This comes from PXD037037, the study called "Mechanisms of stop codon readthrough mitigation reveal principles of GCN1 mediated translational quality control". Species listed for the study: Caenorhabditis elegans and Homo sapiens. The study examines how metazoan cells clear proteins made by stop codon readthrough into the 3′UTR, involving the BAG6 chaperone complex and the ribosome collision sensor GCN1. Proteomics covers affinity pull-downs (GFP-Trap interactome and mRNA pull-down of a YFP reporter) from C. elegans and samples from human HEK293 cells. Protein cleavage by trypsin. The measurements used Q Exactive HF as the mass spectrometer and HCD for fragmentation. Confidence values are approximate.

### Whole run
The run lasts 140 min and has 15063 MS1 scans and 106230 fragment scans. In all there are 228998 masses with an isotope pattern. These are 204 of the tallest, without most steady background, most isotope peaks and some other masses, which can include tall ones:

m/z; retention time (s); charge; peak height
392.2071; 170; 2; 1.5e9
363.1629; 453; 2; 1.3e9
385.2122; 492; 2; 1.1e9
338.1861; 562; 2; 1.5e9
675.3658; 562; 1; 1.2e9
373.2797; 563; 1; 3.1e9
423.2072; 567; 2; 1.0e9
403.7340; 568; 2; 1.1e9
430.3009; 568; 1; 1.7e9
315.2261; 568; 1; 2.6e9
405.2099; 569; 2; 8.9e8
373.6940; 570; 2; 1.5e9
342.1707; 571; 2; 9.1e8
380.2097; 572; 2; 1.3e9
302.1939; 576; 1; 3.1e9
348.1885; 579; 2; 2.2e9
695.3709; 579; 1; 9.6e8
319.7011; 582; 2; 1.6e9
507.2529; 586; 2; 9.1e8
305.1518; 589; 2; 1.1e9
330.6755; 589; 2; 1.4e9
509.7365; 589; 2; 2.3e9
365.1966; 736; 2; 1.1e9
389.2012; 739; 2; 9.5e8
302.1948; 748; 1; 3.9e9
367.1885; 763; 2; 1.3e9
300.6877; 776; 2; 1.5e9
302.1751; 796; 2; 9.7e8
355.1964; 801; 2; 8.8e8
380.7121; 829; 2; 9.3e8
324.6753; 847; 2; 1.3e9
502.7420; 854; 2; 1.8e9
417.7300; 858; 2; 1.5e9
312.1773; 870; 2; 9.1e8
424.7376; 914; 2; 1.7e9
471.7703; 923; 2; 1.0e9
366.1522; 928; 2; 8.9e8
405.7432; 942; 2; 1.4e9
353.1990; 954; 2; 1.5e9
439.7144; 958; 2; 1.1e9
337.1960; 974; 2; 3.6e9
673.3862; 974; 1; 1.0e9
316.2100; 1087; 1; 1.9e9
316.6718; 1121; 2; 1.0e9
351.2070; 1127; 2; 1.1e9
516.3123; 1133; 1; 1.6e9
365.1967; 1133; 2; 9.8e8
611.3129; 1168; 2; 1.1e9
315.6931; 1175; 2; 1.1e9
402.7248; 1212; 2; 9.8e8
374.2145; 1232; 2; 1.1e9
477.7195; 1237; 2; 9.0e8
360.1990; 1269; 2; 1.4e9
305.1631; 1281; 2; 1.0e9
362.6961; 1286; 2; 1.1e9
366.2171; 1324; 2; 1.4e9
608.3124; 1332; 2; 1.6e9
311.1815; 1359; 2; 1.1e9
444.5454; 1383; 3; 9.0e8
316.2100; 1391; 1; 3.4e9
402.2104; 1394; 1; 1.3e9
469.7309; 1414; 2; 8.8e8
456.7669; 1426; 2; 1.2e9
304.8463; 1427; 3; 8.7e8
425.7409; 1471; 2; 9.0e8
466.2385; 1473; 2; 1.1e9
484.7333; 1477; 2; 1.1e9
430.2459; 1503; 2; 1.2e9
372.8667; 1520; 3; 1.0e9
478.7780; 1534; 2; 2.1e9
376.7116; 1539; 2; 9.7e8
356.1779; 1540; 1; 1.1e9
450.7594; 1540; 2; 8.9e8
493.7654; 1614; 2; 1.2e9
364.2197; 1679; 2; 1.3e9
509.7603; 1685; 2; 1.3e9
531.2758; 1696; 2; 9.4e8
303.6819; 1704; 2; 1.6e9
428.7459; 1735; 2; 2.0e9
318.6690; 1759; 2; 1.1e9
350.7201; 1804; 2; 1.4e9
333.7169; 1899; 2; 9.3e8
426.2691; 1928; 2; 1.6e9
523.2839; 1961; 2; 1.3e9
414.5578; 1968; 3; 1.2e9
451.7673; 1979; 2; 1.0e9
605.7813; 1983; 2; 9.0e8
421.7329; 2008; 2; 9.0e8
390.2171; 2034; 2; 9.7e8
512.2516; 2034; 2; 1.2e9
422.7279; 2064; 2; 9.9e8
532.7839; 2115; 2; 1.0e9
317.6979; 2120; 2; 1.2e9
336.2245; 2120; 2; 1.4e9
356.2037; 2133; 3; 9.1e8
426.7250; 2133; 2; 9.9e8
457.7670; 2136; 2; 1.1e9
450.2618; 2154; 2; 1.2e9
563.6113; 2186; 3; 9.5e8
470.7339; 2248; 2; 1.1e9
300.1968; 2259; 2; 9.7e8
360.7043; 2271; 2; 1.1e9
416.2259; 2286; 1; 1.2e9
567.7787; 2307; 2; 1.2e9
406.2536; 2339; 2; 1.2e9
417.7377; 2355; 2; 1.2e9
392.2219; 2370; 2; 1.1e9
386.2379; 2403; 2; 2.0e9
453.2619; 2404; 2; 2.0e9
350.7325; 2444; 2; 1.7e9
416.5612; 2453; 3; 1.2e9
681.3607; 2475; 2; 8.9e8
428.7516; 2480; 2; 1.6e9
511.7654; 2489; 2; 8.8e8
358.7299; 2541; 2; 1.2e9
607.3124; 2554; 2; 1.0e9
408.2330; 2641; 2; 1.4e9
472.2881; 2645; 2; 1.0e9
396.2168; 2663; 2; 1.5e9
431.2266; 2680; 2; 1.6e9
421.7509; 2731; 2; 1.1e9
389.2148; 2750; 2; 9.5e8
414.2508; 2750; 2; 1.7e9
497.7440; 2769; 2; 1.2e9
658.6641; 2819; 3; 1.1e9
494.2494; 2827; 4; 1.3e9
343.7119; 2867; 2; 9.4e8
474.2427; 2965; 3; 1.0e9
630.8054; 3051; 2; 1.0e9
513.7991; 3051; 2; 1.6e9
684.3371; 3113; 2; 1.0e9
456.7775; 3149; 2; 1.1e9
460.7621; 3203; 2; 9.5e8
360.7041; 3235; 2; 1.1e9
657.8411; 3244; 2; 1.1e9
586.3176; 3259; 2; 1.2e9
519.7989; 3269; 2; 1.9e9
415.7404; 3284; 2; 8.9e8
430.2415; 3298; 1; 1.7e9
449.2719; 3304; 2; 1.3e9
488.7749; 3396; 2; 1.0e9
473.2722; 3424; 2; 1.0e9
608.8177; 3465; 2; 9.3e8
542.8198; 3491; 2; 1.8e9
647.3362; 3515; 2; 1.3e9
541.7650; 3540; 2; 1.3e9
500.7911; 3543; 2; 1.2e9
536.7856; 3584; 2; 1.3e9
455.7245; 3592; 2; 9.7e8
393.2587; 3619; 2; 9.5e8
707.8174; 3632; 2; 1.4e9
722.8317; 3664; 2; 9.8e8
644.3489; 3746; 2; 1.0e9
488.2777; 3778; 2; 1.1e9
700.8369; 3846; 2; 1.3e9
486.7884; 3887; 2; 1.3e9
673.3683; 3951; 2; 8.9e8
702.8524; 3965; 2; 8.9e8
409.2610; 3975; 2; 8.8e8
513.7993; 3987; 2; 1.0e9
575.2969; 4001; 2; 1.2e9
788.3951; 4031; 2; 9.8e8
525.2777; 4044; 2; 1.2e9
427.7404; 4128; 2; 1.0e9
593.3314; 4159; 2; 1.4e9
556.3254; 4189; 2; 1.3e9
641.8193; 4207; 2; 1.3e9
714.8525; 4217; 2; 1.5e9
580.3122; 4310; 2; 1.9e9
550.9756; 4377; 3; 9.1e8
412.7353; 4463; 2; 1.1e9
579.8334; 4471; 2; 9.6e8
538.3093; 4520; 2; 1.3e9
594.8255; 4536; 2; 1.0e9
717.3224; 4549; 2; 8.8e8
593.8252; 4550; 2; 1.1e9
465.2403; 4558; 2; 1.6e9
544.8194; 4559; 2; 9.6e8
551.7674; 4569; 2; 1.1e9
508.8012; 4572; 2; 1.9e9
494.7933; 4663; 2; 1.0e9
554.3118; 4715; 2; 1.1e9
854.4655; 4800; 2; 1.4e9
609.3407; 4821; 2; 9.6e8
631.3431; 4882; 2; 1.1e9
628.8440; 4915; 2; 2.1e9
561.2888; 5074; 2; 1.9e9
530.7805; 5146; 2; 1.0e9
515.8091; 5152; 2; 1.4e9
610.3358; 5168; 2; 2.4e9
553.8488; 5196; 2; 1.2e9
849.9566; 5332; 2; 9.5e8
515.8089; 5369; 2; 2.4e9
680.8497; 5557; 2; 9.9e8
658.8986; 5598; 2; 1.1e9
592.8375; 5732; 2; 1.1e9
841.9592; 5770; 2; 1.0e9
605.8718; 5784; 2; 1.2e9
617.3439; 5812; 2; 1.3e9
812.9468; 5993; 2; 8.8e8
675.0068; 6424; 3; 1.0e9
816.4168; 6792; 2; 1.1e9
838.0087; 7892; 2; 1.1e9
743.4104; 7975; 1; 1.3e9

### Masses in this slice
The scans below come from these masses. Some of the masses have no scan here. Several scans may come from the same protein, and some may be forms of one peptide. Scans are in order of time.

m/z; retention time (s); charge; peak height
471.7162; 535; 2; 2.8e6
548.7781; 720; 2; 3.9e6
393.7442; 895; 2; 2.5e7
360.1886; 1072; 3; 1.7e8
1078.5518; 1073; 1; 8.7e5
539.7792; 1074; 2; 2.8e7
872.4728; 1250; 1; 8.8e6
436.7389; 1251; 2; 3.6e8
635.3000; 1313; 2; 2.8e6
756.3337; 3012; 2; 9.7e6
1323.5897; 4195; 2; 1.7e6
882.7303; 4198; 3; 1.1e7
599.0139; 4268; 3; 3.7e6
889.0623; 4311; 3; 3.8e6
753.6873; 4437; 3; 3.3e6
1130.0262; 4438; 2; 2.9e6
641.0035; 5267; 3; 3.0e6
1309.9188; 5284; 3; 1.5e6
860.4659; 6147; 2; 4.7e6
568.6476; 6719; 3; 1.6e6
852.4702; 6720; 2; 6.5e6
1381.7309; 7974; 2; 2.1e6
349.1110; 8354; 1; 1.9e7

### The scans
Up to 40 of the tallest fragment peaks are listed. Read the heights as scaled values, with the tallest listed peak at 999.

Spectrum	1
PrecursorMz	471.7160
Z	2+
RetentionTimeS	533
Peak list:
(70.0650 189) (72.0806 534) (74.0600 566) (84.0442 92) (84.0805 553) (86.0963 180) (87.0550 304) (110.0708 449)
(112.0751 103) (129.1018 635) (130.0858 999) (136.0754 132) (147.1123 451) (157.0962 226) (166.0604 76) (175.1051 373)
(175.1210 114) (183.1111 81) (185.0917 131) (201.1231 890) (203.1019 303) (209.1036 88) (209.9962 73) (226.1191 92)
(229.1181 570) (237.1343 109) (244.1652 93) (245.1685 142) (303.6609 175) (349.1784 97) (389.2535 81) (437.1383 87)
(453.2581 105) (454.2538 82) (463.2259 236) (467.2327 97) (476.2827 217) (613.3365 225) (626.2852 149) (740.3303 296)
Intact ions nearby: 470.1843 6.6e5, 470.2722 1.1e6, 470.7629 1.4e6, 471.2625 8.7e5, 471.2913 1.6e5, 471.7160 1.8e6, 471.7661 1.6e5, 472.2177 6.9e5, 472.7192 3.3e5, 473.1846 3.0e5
Candidate sequences:
  TTNYNSSR - confident
Protein: Polyadenylate-binding protein 2 (PABPN1, Q86U42, Homo sapiens) (or a close relative)
Peak assignments: 74.0600: a1, 87.0550: Imm-N, 136.0754: Imm-Y, 175.1051: a2, 175.1210: y1, 185.0917: b2-H2O, 203.1019: b2, 349.1784: y3, 463.2259: y4, 626.2852: y5, 740.3303: y6

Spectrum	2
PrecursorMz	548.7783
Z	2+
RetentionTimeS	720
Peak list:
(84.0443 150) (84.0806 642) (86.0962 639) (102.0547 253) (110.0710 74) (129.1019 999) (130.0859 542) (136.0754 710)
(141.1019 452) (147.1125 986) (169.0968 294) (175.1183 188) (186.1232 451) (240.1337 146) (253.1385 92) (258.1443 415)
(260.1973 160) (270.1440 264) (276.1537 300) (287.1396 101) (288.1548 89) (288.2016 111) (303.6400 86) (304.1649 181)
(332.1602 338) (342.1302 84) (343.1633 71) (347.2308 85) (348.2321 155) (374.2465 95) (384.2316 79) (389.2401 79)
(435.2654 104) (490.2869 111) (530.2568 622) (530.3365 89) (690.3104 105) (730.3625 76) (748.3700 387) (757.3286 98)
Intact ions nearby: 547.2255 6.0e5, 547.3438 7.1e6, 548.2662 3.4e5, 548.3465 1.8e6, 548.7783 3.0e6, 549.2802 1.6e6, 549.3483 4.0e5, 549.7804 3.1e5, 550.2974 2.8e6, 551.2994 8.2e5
Candidate sequences:
  YK(cam)EETIEK - leaning
Protein: Large ribosomal subunit protein uL24 (RPL26, P61254, Homo sapiens), if the peptide is right
Peak assignments: 84.0443: Imm-E-H2O, 84.0806: Imm-K-NH3, 86.0962: Imm-L/I, 102.0547: Imm-E, 129.1019: y1-H2O, 130.0859: y1-NH3, 136.0754: Imm-Y, 147.1125: y1, 258.1443: y2-H2O, 276.1537: y2, 332.1602: b2-NH3, 389.2401: y3, 490.2869: y4, 690.3104: b5-H2O, 730.3625: y6-H2O, 748.3700: y6

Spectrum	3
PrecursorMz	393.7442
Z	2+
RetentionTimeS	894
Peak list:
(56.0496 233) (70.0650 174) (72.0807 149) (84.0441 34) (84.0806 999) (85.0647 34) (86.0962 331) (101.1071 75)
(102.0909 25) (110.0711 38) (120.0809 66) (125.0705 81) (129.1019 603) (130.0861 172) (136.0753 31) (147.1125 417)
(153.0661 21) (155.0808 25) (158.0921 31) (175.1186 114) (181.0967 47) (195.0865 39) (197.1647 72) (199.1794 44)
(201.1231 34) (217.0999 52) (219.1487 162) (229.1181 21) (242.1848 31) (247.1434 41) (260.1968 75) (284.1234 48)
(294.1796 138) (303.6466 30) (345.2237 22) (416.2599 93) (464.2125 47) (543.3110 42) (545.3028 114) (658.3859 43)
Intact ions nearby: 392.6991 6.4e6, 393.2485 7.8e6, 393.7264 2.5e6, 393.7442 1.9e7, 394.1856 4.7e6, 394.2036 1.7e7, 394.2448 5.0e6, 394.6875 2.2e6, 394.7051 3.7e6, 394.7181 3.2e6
Candidate sequences:
  KLEAGIR - fairly confident
Peak assignments: 84.0441: Imm-E-H2O, 84.0806: Imm-K-NH3, 86.0962: Imm-L/I, 101.1071: a1, 158.0921: y1-NH3, 175.1186: y1, 242.1848: b2, 345.2237: y3, 416.2599: y4, 545.3028: y5, 658.3859: y6

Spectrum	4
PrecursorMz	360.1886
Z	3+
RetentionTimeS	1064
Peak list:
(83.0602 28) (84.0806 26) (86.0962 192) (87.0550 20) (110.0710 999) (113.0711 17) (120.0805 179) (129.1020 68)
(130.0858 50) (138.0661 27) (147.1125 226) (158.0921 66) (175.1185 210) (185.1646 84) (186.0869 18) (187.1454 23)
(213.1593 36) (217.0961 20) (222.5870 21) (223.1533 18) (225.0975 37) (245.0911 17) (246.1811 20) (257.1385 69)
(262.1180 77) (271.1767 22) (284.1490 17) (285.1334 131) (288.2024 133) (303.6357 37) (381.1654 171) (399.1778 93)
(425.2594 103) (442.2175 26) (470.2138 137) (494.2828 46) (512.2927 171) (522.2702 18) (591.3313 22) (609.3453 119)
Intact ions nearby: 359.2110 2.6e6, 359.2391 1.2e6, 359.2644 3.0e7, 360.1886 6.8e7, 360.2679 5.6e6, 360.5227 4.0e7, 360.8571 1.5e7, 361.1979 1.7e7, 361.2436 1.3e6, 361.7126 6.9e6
Candidate sequences:
  HFNAPSHIR - confident
Protein: Large ribosomal subunit protein uL24 (RPL26, P61254, Homo sapiens)
Peak assignments: 86.0962: Imm-L/I, 87.0550: Imm-N, 110.0710: Imm-H, 120.0805: Imm-F, 158.0921: y1-NH3, 175.1185: y1, 186.0869: internal NA, 225.0975: internal SH, 257.1385: a2, 262.1180: internal FN, 271.1767: y2-NH3, 285.1334: b2, 288.2024: y2, 381.1654: b3-H2O, 399.1778: b3, 425.2594: y3, 442.2175: a4, 470.2138: b4, 494.2828: y4-H2O, 512.2927: y4, 591.3313: y5-H2O, 609.3453: y5

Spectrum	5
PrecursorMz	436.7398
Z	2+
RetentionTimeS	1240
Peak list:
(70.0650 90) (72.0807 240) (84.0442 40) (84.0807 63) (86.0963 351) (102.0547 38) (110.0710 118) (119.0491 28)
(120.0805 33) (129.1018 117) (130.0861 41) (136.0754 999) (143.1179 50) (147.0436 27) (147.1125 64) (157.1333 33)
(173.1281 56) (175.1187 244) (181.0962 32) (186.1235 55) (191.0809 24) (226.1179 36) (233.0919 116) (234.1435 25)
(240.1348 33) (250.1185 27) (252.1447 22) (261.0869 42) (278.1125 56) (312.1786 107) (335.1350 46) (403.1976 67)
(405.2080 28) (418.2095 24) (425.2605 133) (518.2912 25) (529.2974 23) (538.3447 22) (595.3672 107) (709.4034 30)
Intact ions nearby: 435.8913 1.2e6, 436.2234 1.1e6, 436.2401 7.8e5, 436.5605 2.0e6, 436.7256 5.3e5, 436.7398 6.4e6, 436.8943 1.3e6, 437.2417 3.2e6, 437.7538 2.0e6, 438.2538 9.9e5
Candidate sequences:
  YNGLIHR - confident
Protein: Large ribosomal subunit protein eL28 (RPL28, P46779, Homo sapiens)
Peak assignments: 86.0963: Imm-L/I, 110.0710: Imm-H, 136.0754: Imm-Y, 175.1187: y1, 250.1185: a2, 261.0869: b2-NH3, 278.1125: b2, 312.1786: y2, 335.1350: b3, 425.2605: y3, 538.3447: y4, 595.3672: y5, 709.4034: y6

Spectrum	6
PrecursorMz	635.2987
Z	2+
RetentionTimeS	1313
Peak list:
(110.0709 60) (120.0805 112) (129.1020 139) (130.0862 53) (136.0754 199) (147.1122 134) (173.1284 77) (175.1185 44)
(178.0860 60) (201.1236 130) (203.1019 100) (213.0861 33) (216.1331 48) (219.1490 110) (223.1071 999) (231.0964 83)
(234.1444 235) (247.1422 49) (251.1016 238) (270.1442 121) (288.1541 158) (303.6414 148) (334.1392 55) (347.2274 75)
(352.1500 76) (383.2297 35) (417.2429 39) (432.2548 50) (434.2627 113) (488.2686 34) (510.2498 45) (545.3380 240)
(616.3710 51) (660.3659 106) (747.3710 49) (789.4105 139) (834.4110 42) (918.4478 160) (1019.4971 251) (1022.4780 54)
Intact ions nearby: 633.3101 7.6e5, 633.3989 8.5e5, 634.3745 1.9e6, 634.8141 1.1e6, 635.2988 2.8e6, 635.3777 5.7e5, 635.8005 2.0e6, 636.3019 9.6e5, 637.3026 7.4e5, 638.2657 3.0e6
Candidate sequences:
  SYTEEDLREK - confident
Protein: RNA-binding protein 45 (RBM45, Q8IUH3, Homo sapiens)
Peak assignments: 129.1020: y1-H2O, 130.0862: y1-NH3, 136.0754: Imm-Y, 147.1122: y1, 203.1019: internal TE-CO, 213.0861: internal TE-H2O, 223.1071: a2, 231.0964: internal TE, 251.1016: b2, 334.1392: b3-H2O, 352.1500: b3, 432.2548: y3, 510.2498: y8++, 545.3380: y4, 660.3659: y5, 789.4105: y6, 918.4478: y7, 1019.4971: y8

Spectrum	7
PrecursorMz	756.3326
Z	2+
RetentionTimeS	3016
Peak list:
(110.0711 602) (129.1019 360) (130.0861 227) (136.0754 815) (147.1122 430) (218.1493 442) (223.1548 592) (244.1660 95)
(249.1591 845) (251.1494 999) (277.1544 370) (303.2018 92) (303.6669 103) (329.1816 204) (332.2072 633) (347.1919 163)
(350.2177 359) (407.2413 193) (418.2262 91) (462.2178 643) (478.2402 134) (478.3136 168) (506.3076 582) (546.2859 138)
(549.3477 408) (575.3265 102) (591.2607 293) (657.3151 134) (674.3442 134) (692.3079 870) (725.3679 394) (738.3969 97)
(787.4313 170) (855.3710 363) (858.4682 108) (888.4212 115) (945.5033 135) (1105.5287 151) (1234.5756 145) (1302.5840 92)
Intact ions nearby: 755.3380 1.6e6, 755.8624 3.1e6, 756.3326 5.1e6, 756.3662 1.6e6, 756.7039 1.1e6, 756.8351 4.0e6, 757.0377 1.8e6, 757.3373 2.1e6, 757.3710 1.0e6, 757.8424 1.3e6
Candidate sequences:
  HLVGVC(triox)YTEDEAK - fairly confident
Protein: Cytochrome c1, heme protein, mitochondrial (CYC1, P08574, Homo sapiens)
Peak assignments: 110.0711: Imm-H, 129.1019: y1-H2O, 130.0861: y1-NH3, 136.0754: Imm-Y, 147.1122: y1, 218.1493: y2, 223.1548: a2, 251.1494: b2, 329.1816: y3-H2O, 332.2072: b3-H2O, 347.1919: y3, 350.2177: b3, 407.2413: b4, 462.2178: y4, 478.3136: a5, 506.3076: b5, 591.2607: y5, 692.3079: y6, 855.3710: y7

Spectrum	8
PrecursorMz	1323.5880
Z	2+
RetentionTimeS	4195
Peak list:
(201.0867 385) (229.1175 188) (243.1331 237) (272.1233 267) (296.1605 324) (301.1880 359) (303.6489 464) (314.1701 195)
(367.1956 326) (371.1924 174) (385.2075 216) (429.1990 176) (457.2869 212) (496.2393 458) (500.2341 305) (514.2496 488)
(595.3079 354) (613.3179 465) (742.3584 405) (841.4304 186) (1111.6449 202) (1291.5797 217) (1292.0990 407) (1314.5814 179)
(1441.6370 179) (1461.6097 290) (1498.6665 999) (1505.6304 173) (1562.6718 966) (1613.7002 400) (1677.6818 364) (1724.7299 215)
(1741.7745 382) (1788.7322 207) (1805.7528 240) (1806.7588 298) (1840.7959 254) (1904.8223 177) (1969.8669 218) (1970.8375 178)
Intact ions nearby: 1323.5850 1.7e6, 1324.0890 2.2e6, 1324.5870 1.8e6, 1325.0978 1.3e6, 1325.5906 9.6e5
Candidate sequences:
  ELAAEVEVQDGPNED(-h2o)GEMFM(ox)RPGK - tentative
  ELAAEVEVQDGPNE(-h2o)DGEM(ox)FMRPGK - doubtful
  ELAAEVEVQDGPNE(-h2o)DGEMFM(ox)RPGK - doubtful
  ELAAEVEVQDGPNEDGE(-h2o)MFM(ox)RPGK - doubtful
Too few site-determining ions to place the modification firmly.
Protein: Cytochrome c1, heme protein, mitochondrial (CYC1, P08574, Homo sapiens)
Peak assignments (top candidate): 201.0867: internal AE, 229.1175: internal EV, 243.1331: b2, 272.1233: internal AAE, 296.1605: b3-H2O, 301.1880: y3, 314.1701: b3, 367.1956: b4-H2O, 371.1924: internal AAEV, 385.2075: b4, 429.1990: internal AEVE, 457.2869: y4, 496.2393: b5-H2O, 514.2496: b5, 595.3079: b6-H2O, 613.3179: b6, 742.3584: b7, 841.4304: b8, 1314.5814: precursor-H2O++, 1498.6665: y14-CH4SO, 1562.6718: y14, 1613.7002: y15-CH4SO, 1677.6818: y15, 1788.7322: y16-NH3, 1805.7528: y16, 1806.7588: y16 isotope, 1904.8223: y17, 1969.8669: y18-CH4SO

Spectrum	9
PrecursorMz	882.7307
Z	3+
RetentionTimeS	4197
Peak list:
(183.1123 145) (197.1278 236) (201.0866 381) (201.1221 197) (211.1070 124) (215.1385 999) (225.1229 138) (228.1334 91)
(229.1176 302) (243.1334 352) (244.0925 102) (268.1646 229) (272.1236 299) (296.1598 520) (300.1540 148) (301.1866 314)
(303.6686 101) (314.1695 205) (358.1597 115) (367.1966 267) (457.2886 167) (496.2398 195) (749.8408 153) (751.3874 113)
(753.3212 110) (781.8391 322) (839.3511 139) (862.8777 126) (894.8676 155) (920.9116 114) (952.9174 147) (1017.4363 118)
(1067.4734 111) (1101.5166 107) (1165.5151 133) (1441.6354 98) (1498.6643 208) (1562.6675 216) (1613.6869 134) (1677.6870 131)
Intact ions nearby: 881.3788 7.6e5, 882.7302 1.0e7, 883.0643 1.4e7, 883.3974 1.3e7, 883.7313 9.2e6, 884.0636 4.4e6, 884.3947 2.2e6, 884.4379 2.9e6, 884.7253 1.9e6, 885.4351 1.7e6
Candidate sequences:
  ELAAEVEVQDGPNED(-h2o)GEMFM(ox)RPGK - doubtful
Protein: Cytochrome c1, heme protein, mitochondrial (CYC1, P08574, Homo sapiens), if the peptide is right
Peak assignments: 201.0866: internal AE, 201.1221: internal EV-CO, 211.1070: internal EV-H2O, 215.1385: a2, 225.1229: b2-H2O, 228.1334: internal VQ, 229.1176: internal EV, 243.1334: b2, 244.0925: internal QD, 272.1236: internal AAE, 296.1598: b3-H2O, 300.1540: internal AEV, 301.1866: y3, 314.1695: b3, 358.1597: internal EVE, 367.1966: b4-H2O, 457.2886: y4, 496.2398: b5-H2O, 749.8408: y14-CH4SO++, 751.3874: y6, 753.3212: y13++, 781.8391: y14++, 839.3511: y15++, 894.8676: y16-NH3++, 920.9116: y17-CH4SO++, 952.9174: y17++, 1017.4363: y18++, 1067.4734: b10-NH3, 1101.5166: y10-CH4SO, 1165.5151: y10, 1498.6643: y14-CH4SO, 1562.6675: y14, 1677.6870: y15

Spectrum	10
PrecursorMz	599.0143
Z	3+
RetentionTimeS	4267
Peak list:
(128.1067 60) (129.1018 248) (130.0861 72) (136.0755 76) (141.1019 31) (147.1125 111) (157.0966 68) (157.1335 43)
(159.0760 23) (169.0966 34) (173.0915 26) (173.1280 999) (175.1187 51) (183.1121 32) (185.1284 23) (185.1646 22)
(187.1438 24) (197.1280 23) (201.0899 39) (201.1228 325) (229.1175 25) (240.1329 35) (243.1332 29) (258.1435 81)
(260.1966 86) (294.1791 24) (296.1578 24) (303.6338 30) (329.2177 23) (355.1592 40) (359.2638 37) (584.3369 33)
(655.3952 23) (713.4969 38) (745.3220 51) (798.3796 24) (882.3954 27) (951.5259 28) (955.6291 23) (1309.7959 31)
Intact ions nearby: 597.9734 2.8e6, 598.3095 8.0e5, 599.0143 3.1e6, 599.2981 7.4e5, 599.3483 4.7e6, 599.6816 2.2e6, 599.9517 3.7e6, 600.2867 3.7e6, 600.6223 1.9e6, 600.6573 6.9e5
Candidate sequences:
  TVGVEPAADGK(cam)GVVVVIK - doubtful
Protein: Large ribosomal subunit protein eL28 (RPL28, P46779, Homo sapiens), if the peptide is right
Peak assignments: 129.1018: y1-H2O, 130.0861: y1-NH3, 141.1019: internal PA-CO, 147.1125: y1, 157.0966: internal VG, 169.0966: internal PA, 173.1280: a2, 183.1121: b2-H2O, 201.1228: b2, 229.1175: internal VE, 240.1329: b3-H2O, 258.1435: b3, 260.1966: y2, 355.1592: internal PAAD, 359.2638: y3, 655.3952: y13++, 713.4969: y7, 955.6291: y9, 1309.7959: y13

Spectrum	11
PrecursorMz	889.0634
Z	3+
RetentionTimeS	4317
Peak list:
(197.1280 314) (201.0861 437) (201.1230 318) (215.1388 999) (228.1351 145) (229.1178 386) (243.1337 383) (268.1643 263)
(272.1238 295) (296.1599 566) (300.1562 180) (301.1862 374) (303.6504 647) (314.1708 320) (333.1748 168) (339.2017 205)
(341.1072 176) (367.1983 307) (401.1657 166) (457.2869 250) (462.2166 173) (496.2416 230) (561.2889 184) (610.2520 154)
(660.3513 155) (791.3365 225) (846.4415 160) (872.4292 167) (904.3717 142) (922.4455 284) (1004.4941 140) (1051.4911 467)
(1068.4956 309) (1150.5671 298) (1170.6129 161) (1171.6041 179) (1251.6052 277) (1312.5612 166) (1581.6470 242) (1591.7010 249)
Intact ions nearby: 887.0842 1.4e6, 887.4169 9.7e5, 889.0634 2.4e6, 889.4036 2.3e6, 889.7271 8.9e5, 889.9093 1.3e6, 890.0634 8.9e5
Candidate sequences:
  ELAAEVEVQDGPN(deam)EDGEM(ox)FMRPGK - leaning
  ELAAEVEVQDGPN(deam)EDGEMFM(ox)RPGK - doubtful
Too few site-determining ions to place the modification firmly.
Protein: Cytochrome c1, heme protein, mitochondrial (CYC1, P08574, Homo sapiens)
Peak assignments (top candidate): 201.0861: internal AE, 201.1230: internal EV-CO, 215.1388: a2, 228.1351: internal VQ, 229.1178: internal EV, 243.1337: b2, 272.1238: internal AAE, 296.1599: b3-H2O, 300.1562: internal AEV, 301.1862: y3, 314.1708: b3, 367.1983: b4-H2O, 457.2869: y4, 496.2416: b5-H2O, 791.3365: y14++, 904.3717: y16-NH3++, 1004.4941: y9-CH4SO, 1068.4956: y9, 1312.5612: y11

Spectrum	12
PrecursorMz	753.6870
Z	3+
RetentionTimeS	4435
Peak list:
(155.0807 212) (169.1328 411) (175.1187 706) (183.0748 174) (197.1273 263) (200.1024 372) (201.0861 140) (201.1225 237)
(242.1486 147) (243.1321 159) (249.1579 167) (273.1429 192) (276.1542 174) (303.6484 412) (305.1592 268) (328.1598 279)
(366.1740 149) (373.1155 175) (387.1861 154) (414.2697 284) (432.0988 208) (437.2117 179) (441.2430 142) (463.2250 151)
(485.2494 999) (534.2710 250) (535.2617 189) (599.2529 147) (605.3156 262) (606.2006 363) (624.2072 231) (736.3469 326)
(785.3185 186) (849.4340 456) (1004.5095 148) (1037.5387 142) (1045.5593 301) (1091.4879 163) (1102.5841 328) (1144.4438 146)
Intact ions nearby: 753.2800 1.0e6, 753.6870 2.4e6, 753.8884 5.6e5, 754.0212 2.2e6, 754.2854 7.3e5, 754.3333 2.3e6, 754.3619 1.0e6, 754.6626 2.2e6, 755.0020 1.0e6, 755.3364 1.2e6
Candidate sequences:
  QM(ox)NM(ox)SPPPGNAGPVIMSIEEK - fairly confident
Protein: Polyadenylate-binding protein 2 (PABPN1, Q86U42, Homo sapiens) (or a close relative)
Peak assignments: 276.1542: y2, 366.1740: internal PPGN, 373.1155: b3-NH3, 387.1861: y3-H2O, 437.2117: internal PPGNA, 463.2250: internal PPPGN, 605.3156: y5, 606.2006: b5-H2O, 624.2072: b5, 736.3469: y6, 849.4340: y7, 1045.5593: y9, 1102.5841: y10

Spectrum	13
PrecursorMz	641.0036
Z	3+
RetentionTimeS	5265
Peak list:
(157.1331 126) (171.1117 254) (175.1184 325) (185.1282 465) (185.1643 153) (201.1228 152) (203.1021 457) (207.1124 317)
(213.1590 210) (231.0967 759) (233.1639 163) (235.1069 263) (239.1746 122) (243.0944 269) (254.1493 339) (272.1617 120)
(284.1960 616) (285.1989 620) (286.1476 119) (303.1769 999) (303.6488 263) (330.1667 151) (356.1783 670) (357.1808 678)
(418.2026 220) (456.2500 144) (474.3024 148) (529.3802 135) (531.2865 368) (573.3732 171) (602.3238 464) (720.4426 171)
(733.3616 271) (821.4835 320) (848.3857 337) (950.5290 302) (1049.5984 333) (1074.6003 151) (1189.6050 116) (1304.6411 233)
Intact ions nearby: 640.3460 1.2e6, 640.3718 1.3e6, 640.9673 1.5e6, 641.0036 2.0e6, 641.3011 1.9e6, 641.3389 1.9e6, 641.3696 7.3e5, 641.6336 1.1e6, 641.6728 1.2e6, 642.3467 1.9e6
Candidate sequences:
  IGVSFIDDGSNATDLLRK - fairly confident
Protein: RNA-binding protein 45 (RBM45, Q8IUH3, Homo sapiens)
Peak assignments: 171.1117: b2, 529.3802: y4, 1074.6003: y10, 1189.6050: y11, 1304.6411: y12

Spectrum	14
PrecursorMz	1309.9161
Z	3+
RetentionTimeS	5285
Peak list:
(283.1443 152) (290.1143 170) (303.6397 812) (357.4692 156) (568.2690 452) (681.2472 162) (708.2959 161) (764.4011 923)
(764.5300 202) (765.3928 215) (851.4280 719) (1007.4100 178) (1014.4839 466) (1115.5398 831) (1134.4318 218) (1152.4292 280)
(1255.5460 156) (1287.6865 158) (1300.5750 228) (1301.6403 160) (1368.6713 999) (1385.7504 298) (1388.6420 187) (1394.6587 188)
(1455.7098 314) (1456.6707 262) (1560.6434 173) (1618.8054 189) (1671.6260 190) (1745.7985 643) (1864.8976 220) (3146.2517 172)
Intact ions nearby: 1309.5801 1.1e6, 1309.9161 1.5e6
Candidate sequences:
  FTTSC(cam)M(ox)TGYSPQLQGLSSGGSGSYSPGVTYSPVSGYNK picked at isotope +2 - doubtful
  FTTSC(cam)M(ox)TGYSPQLQ(deam)GLSSGGSGSYSPGVTYSPVSGYNK picked at isotope +1 - doubtful
  FTTSC(cam)M(ox)TGYSPQ(deam)LQGLSSGGSGSYSPGVTYSPVSGYNK picked at isotope +1 - doubtful
Either deamidation, or the instrument picked a heavier isotope.
Protein: Transmembrane protein 209 (TMEM209, Q96SK2, Homo sapiens), if the peptide is right
Peak assignments (top candidate): 568.2690: y5, 764.4011: y7, 851.4280: y8, 1014.4839: y9, 1115.5398: y10, 1134.4318: b10-H2O, 1152.4292: b10, 1368.6713: y13, 1455.7098: y14, 1618.8054: y15, 1745.7985: y17-NH3

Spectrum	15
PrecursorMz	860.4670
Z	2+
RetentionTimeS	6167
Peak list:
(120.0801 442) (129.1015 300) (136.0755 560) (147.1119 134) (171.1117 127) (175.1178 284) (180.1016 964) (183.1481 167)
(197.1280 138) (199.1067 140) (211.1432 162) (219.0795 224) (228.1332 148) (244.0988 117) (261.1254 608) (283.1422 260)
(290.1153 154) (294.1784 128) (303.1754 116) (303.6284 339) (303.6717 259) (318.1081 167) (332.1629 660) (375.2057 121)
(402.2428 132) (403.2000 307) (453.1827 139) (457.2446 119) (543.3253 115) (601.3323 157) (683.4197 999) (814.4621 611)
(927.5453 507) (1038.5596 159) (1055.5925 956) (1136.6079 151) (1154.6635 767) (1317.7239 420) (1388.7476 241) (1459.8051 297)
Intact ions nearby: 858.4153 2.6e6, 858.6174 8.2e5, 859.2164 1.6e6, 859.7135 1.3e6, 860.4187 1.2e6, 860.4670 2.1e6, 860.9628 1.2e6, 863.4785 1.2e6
Candidate sequences:
  LM(ox)AAYVQLMPALVQR - confident
Protein: Mitochondrial import inner membrane translocase subunit Tim10 B (TIMM10B, Q9Y5J6, Homo sapiens)
Peak assignments: 136.0755: Imm-Y, 175.1178: y1, 197.1280: b2-CH4SO, 219.0795: internal M(ox)A, 228.1332: internal VQ, 261.1254: b2, 290.1153: internal M(ox)AA, 303.1754: y2, 332.1629: b3, 375.2057: a4, 402.2428: y3, 403.2000: b4, 601.3323: b6-CH4SO, 683.4197: y6, 814.4621: y7, 927.5453: y8, 1038.5596: y9-NH3, 1055.5925: y9, 1154.6635: y10, 1317.7239: y11, 1388.7476: y12, 1459.8051: y13

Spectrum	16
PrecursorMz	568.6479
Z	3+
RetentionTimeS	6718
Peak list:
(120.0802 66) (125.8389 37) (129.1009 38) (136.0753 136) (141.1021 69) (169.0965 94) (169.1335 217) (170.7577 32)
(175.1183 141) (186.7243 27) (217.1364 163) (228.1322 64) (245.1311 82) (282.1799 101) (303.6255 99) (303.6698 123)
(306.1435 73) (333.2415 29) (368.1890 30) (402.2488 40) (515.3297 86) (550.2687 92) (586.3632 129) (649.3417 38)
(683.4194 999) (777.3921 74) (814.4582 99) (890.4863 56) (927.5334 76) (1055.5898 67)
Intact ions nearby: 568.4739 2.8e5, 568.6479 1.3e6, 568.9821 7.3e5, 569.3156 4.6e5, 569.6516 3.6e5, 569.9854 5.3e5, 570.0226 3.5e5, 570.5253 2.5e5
Relative to scan 15, the neutral mass is about 16.00 Da lighter. Shared peaks include that scan's y1, y3, y6, y7, y8 and y9. Shifted by that mass: scan 15's b2 to 245.1311.
Candidate sequences:
  LMAAYVQLMPALVQR - confident
Protein: Mitochondrial import inner membrane translocase subunit Tim10 B (TIMM10B, Q9Y5J6, Homo sapiens)
Peak assignments: 136.0753: Imm-Y, 141.1021: internal PA-CO, 169.0965: internal PA, 175.1183: y1, 217.1364: a2, 228.1322: internal VQ, 245.1311: b2, 282.1799: internal PAL, 306.1435: internal AAY, 402.2488: y3, 515.3297: y4, 550.2687: b5, 586.3632: y5, 649.3417: b6, 683.4194: y6, 777.3921: b7, 814.4582: y7, 890.4863: b8, 927.5334: y8, 1055.5898: y9

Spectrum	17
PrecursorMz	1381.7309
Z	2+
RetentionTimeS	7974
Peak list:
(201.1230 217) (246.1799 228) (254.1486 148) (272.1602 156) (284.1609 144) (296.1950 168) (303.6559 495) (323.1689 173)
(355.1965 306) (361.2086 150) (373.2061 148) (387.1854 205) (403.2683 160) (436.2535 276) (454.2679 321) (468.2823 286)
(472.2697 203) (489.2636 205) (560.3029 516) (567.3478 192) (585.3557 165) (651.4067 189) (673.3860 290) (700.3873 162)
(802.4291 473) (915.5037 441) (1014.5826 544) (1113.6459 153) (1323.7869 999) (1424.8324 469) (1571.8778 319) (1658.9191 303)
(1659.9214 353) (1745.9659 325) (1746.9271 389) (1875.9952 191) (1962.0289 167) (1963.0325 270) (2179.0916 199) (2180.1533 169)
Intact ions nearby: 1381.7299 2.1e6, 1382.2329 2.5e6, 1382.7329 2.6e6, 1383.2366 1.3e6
Candidate sequences:
  VTLSALDTSESSFTPLVVIELAQDVK - confident
Protein: Anoctamin-10 (ANO10, Q9NW15, Homo sapiens)
Peak assignments: 201.1230: b2, 246.1799: y2, 254.1486: internal LSA-H2O, 272.1602: internal LSA, 296.1950: b3-H2O, 361.2086: y3, 373.2061: internal TLSA, 387.1854: internal SALD, 454.2679: b5-H2O, 472.2697: b5, 489.2636: y4, 560.3029: y5, 567.3478: b6-H2O, 585.3557: b6, 651.4067: internal PLVVIE, 673.3860: y6, 700.3873: b7, 802.4291: y7, 915.5037: y8, 1014.5826: y9, 1113.6459: y10, 1323.7869: y12, 1424.8324: y13, 1571.8778: y14, 1658.9191: y15, 1659.9214: y15 isotope, 1745.9659: y16, 1962.0289: y18, 1963.0325: y18 isotope

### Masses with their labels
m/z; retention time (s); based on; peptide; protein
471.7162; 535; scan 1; TTNYNSSR; PABPN1 (or a close relative)
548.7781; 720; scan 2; YK(cam)EETIEK (uncertain); RPL26, if the peptide is right
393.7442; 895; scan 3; KLEAGIR; -
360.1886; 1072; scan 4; HFNAPSHIR; RPL26
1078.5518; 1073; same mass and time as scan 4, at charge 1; HFNAPSHIR; RPL26
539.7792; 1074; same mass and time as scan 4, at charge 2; HFNAPSHIR; RPL26
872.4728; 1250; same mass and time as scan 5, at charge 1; YNGLIHR; RPL28
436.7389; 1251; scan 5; YNGLIHR; RPL28
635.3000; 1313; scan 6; SYTEEDLREK; RBM45
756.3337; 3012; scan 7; HLVGVC(triox)YTEDEAK; CYC1
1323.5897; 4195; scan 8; ELAAEVEVQDGPNED(-h2o)GEMFM(ox)RPGK (site uncertain); CYC1
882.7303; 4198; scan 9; ELAAEVEVQDGPNED(-h2o)GEMFM(ox)RPGK (only a guess); CYC1, if the peptide is right
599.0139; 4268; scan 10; TVGVEPAADGK(cam)GVVVVIK (only a guess); RPL28, if the peptide is right
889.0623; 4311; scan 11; ELAAEVEVQDGPN(deam)EDGEM(ox)FMRPGK (site uncertain); CYC1
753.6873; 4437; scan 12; QM(ox)NM(ox)SPPPGNAGPVIMSIEEK; PABPN1 (or a close relative)
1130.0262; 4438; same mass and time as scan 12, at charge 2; QM(ox)NM(ox)SPPPGNAGPVIMSIEEK; PABPN1 (or a close relative)
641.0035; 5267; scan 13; IGVSFIDDGSNATDLLRK; RBM45
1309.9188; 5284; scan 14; FTTSC(cam)M(ox)TGYSPQLQGLSSGGSGSYSPGVTYSPVSGYNK picked at isotope +2 (only a guess); TMEM209, if the peptide is right
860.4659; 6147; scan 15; LM(ox)AAYVQLMPALVQR; TIMM10B
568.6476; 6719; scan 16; LMAAYVQLMPALVQR; TIMM10B
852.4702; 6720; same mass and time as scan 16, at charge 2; LMAAYVQLMPALVQR; TIMM10B
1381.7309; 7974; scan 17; VTLSALDTSESSFTPLVVIELAQDVK; ANO10
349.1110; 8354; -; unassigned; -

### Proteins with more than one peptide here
- Scans 1 and 12: 2 peptides of Polyadenylate-binding protein 2 (PABPN1, Q86U42, Homo sapiens). These scans cover residues 146-166 and 270-277 of its 306 residues. Each could also come from a close relative.
- Scans 6 and 13: 2 peptides of RNA-binding protein 45 (RBM45, Q8IUH3, Homo sapiens). These scans cover residues 130-139 and 317-334 of its 476 residues.
- Scans 7, 8 and 11: 2 peptides of Cytochrome c1, heme protein, mitochondrial (CYC1, P08574, Homo sapiens). These scans cover residues 134-170 of its 325 residues. Scan 9 may belong here too.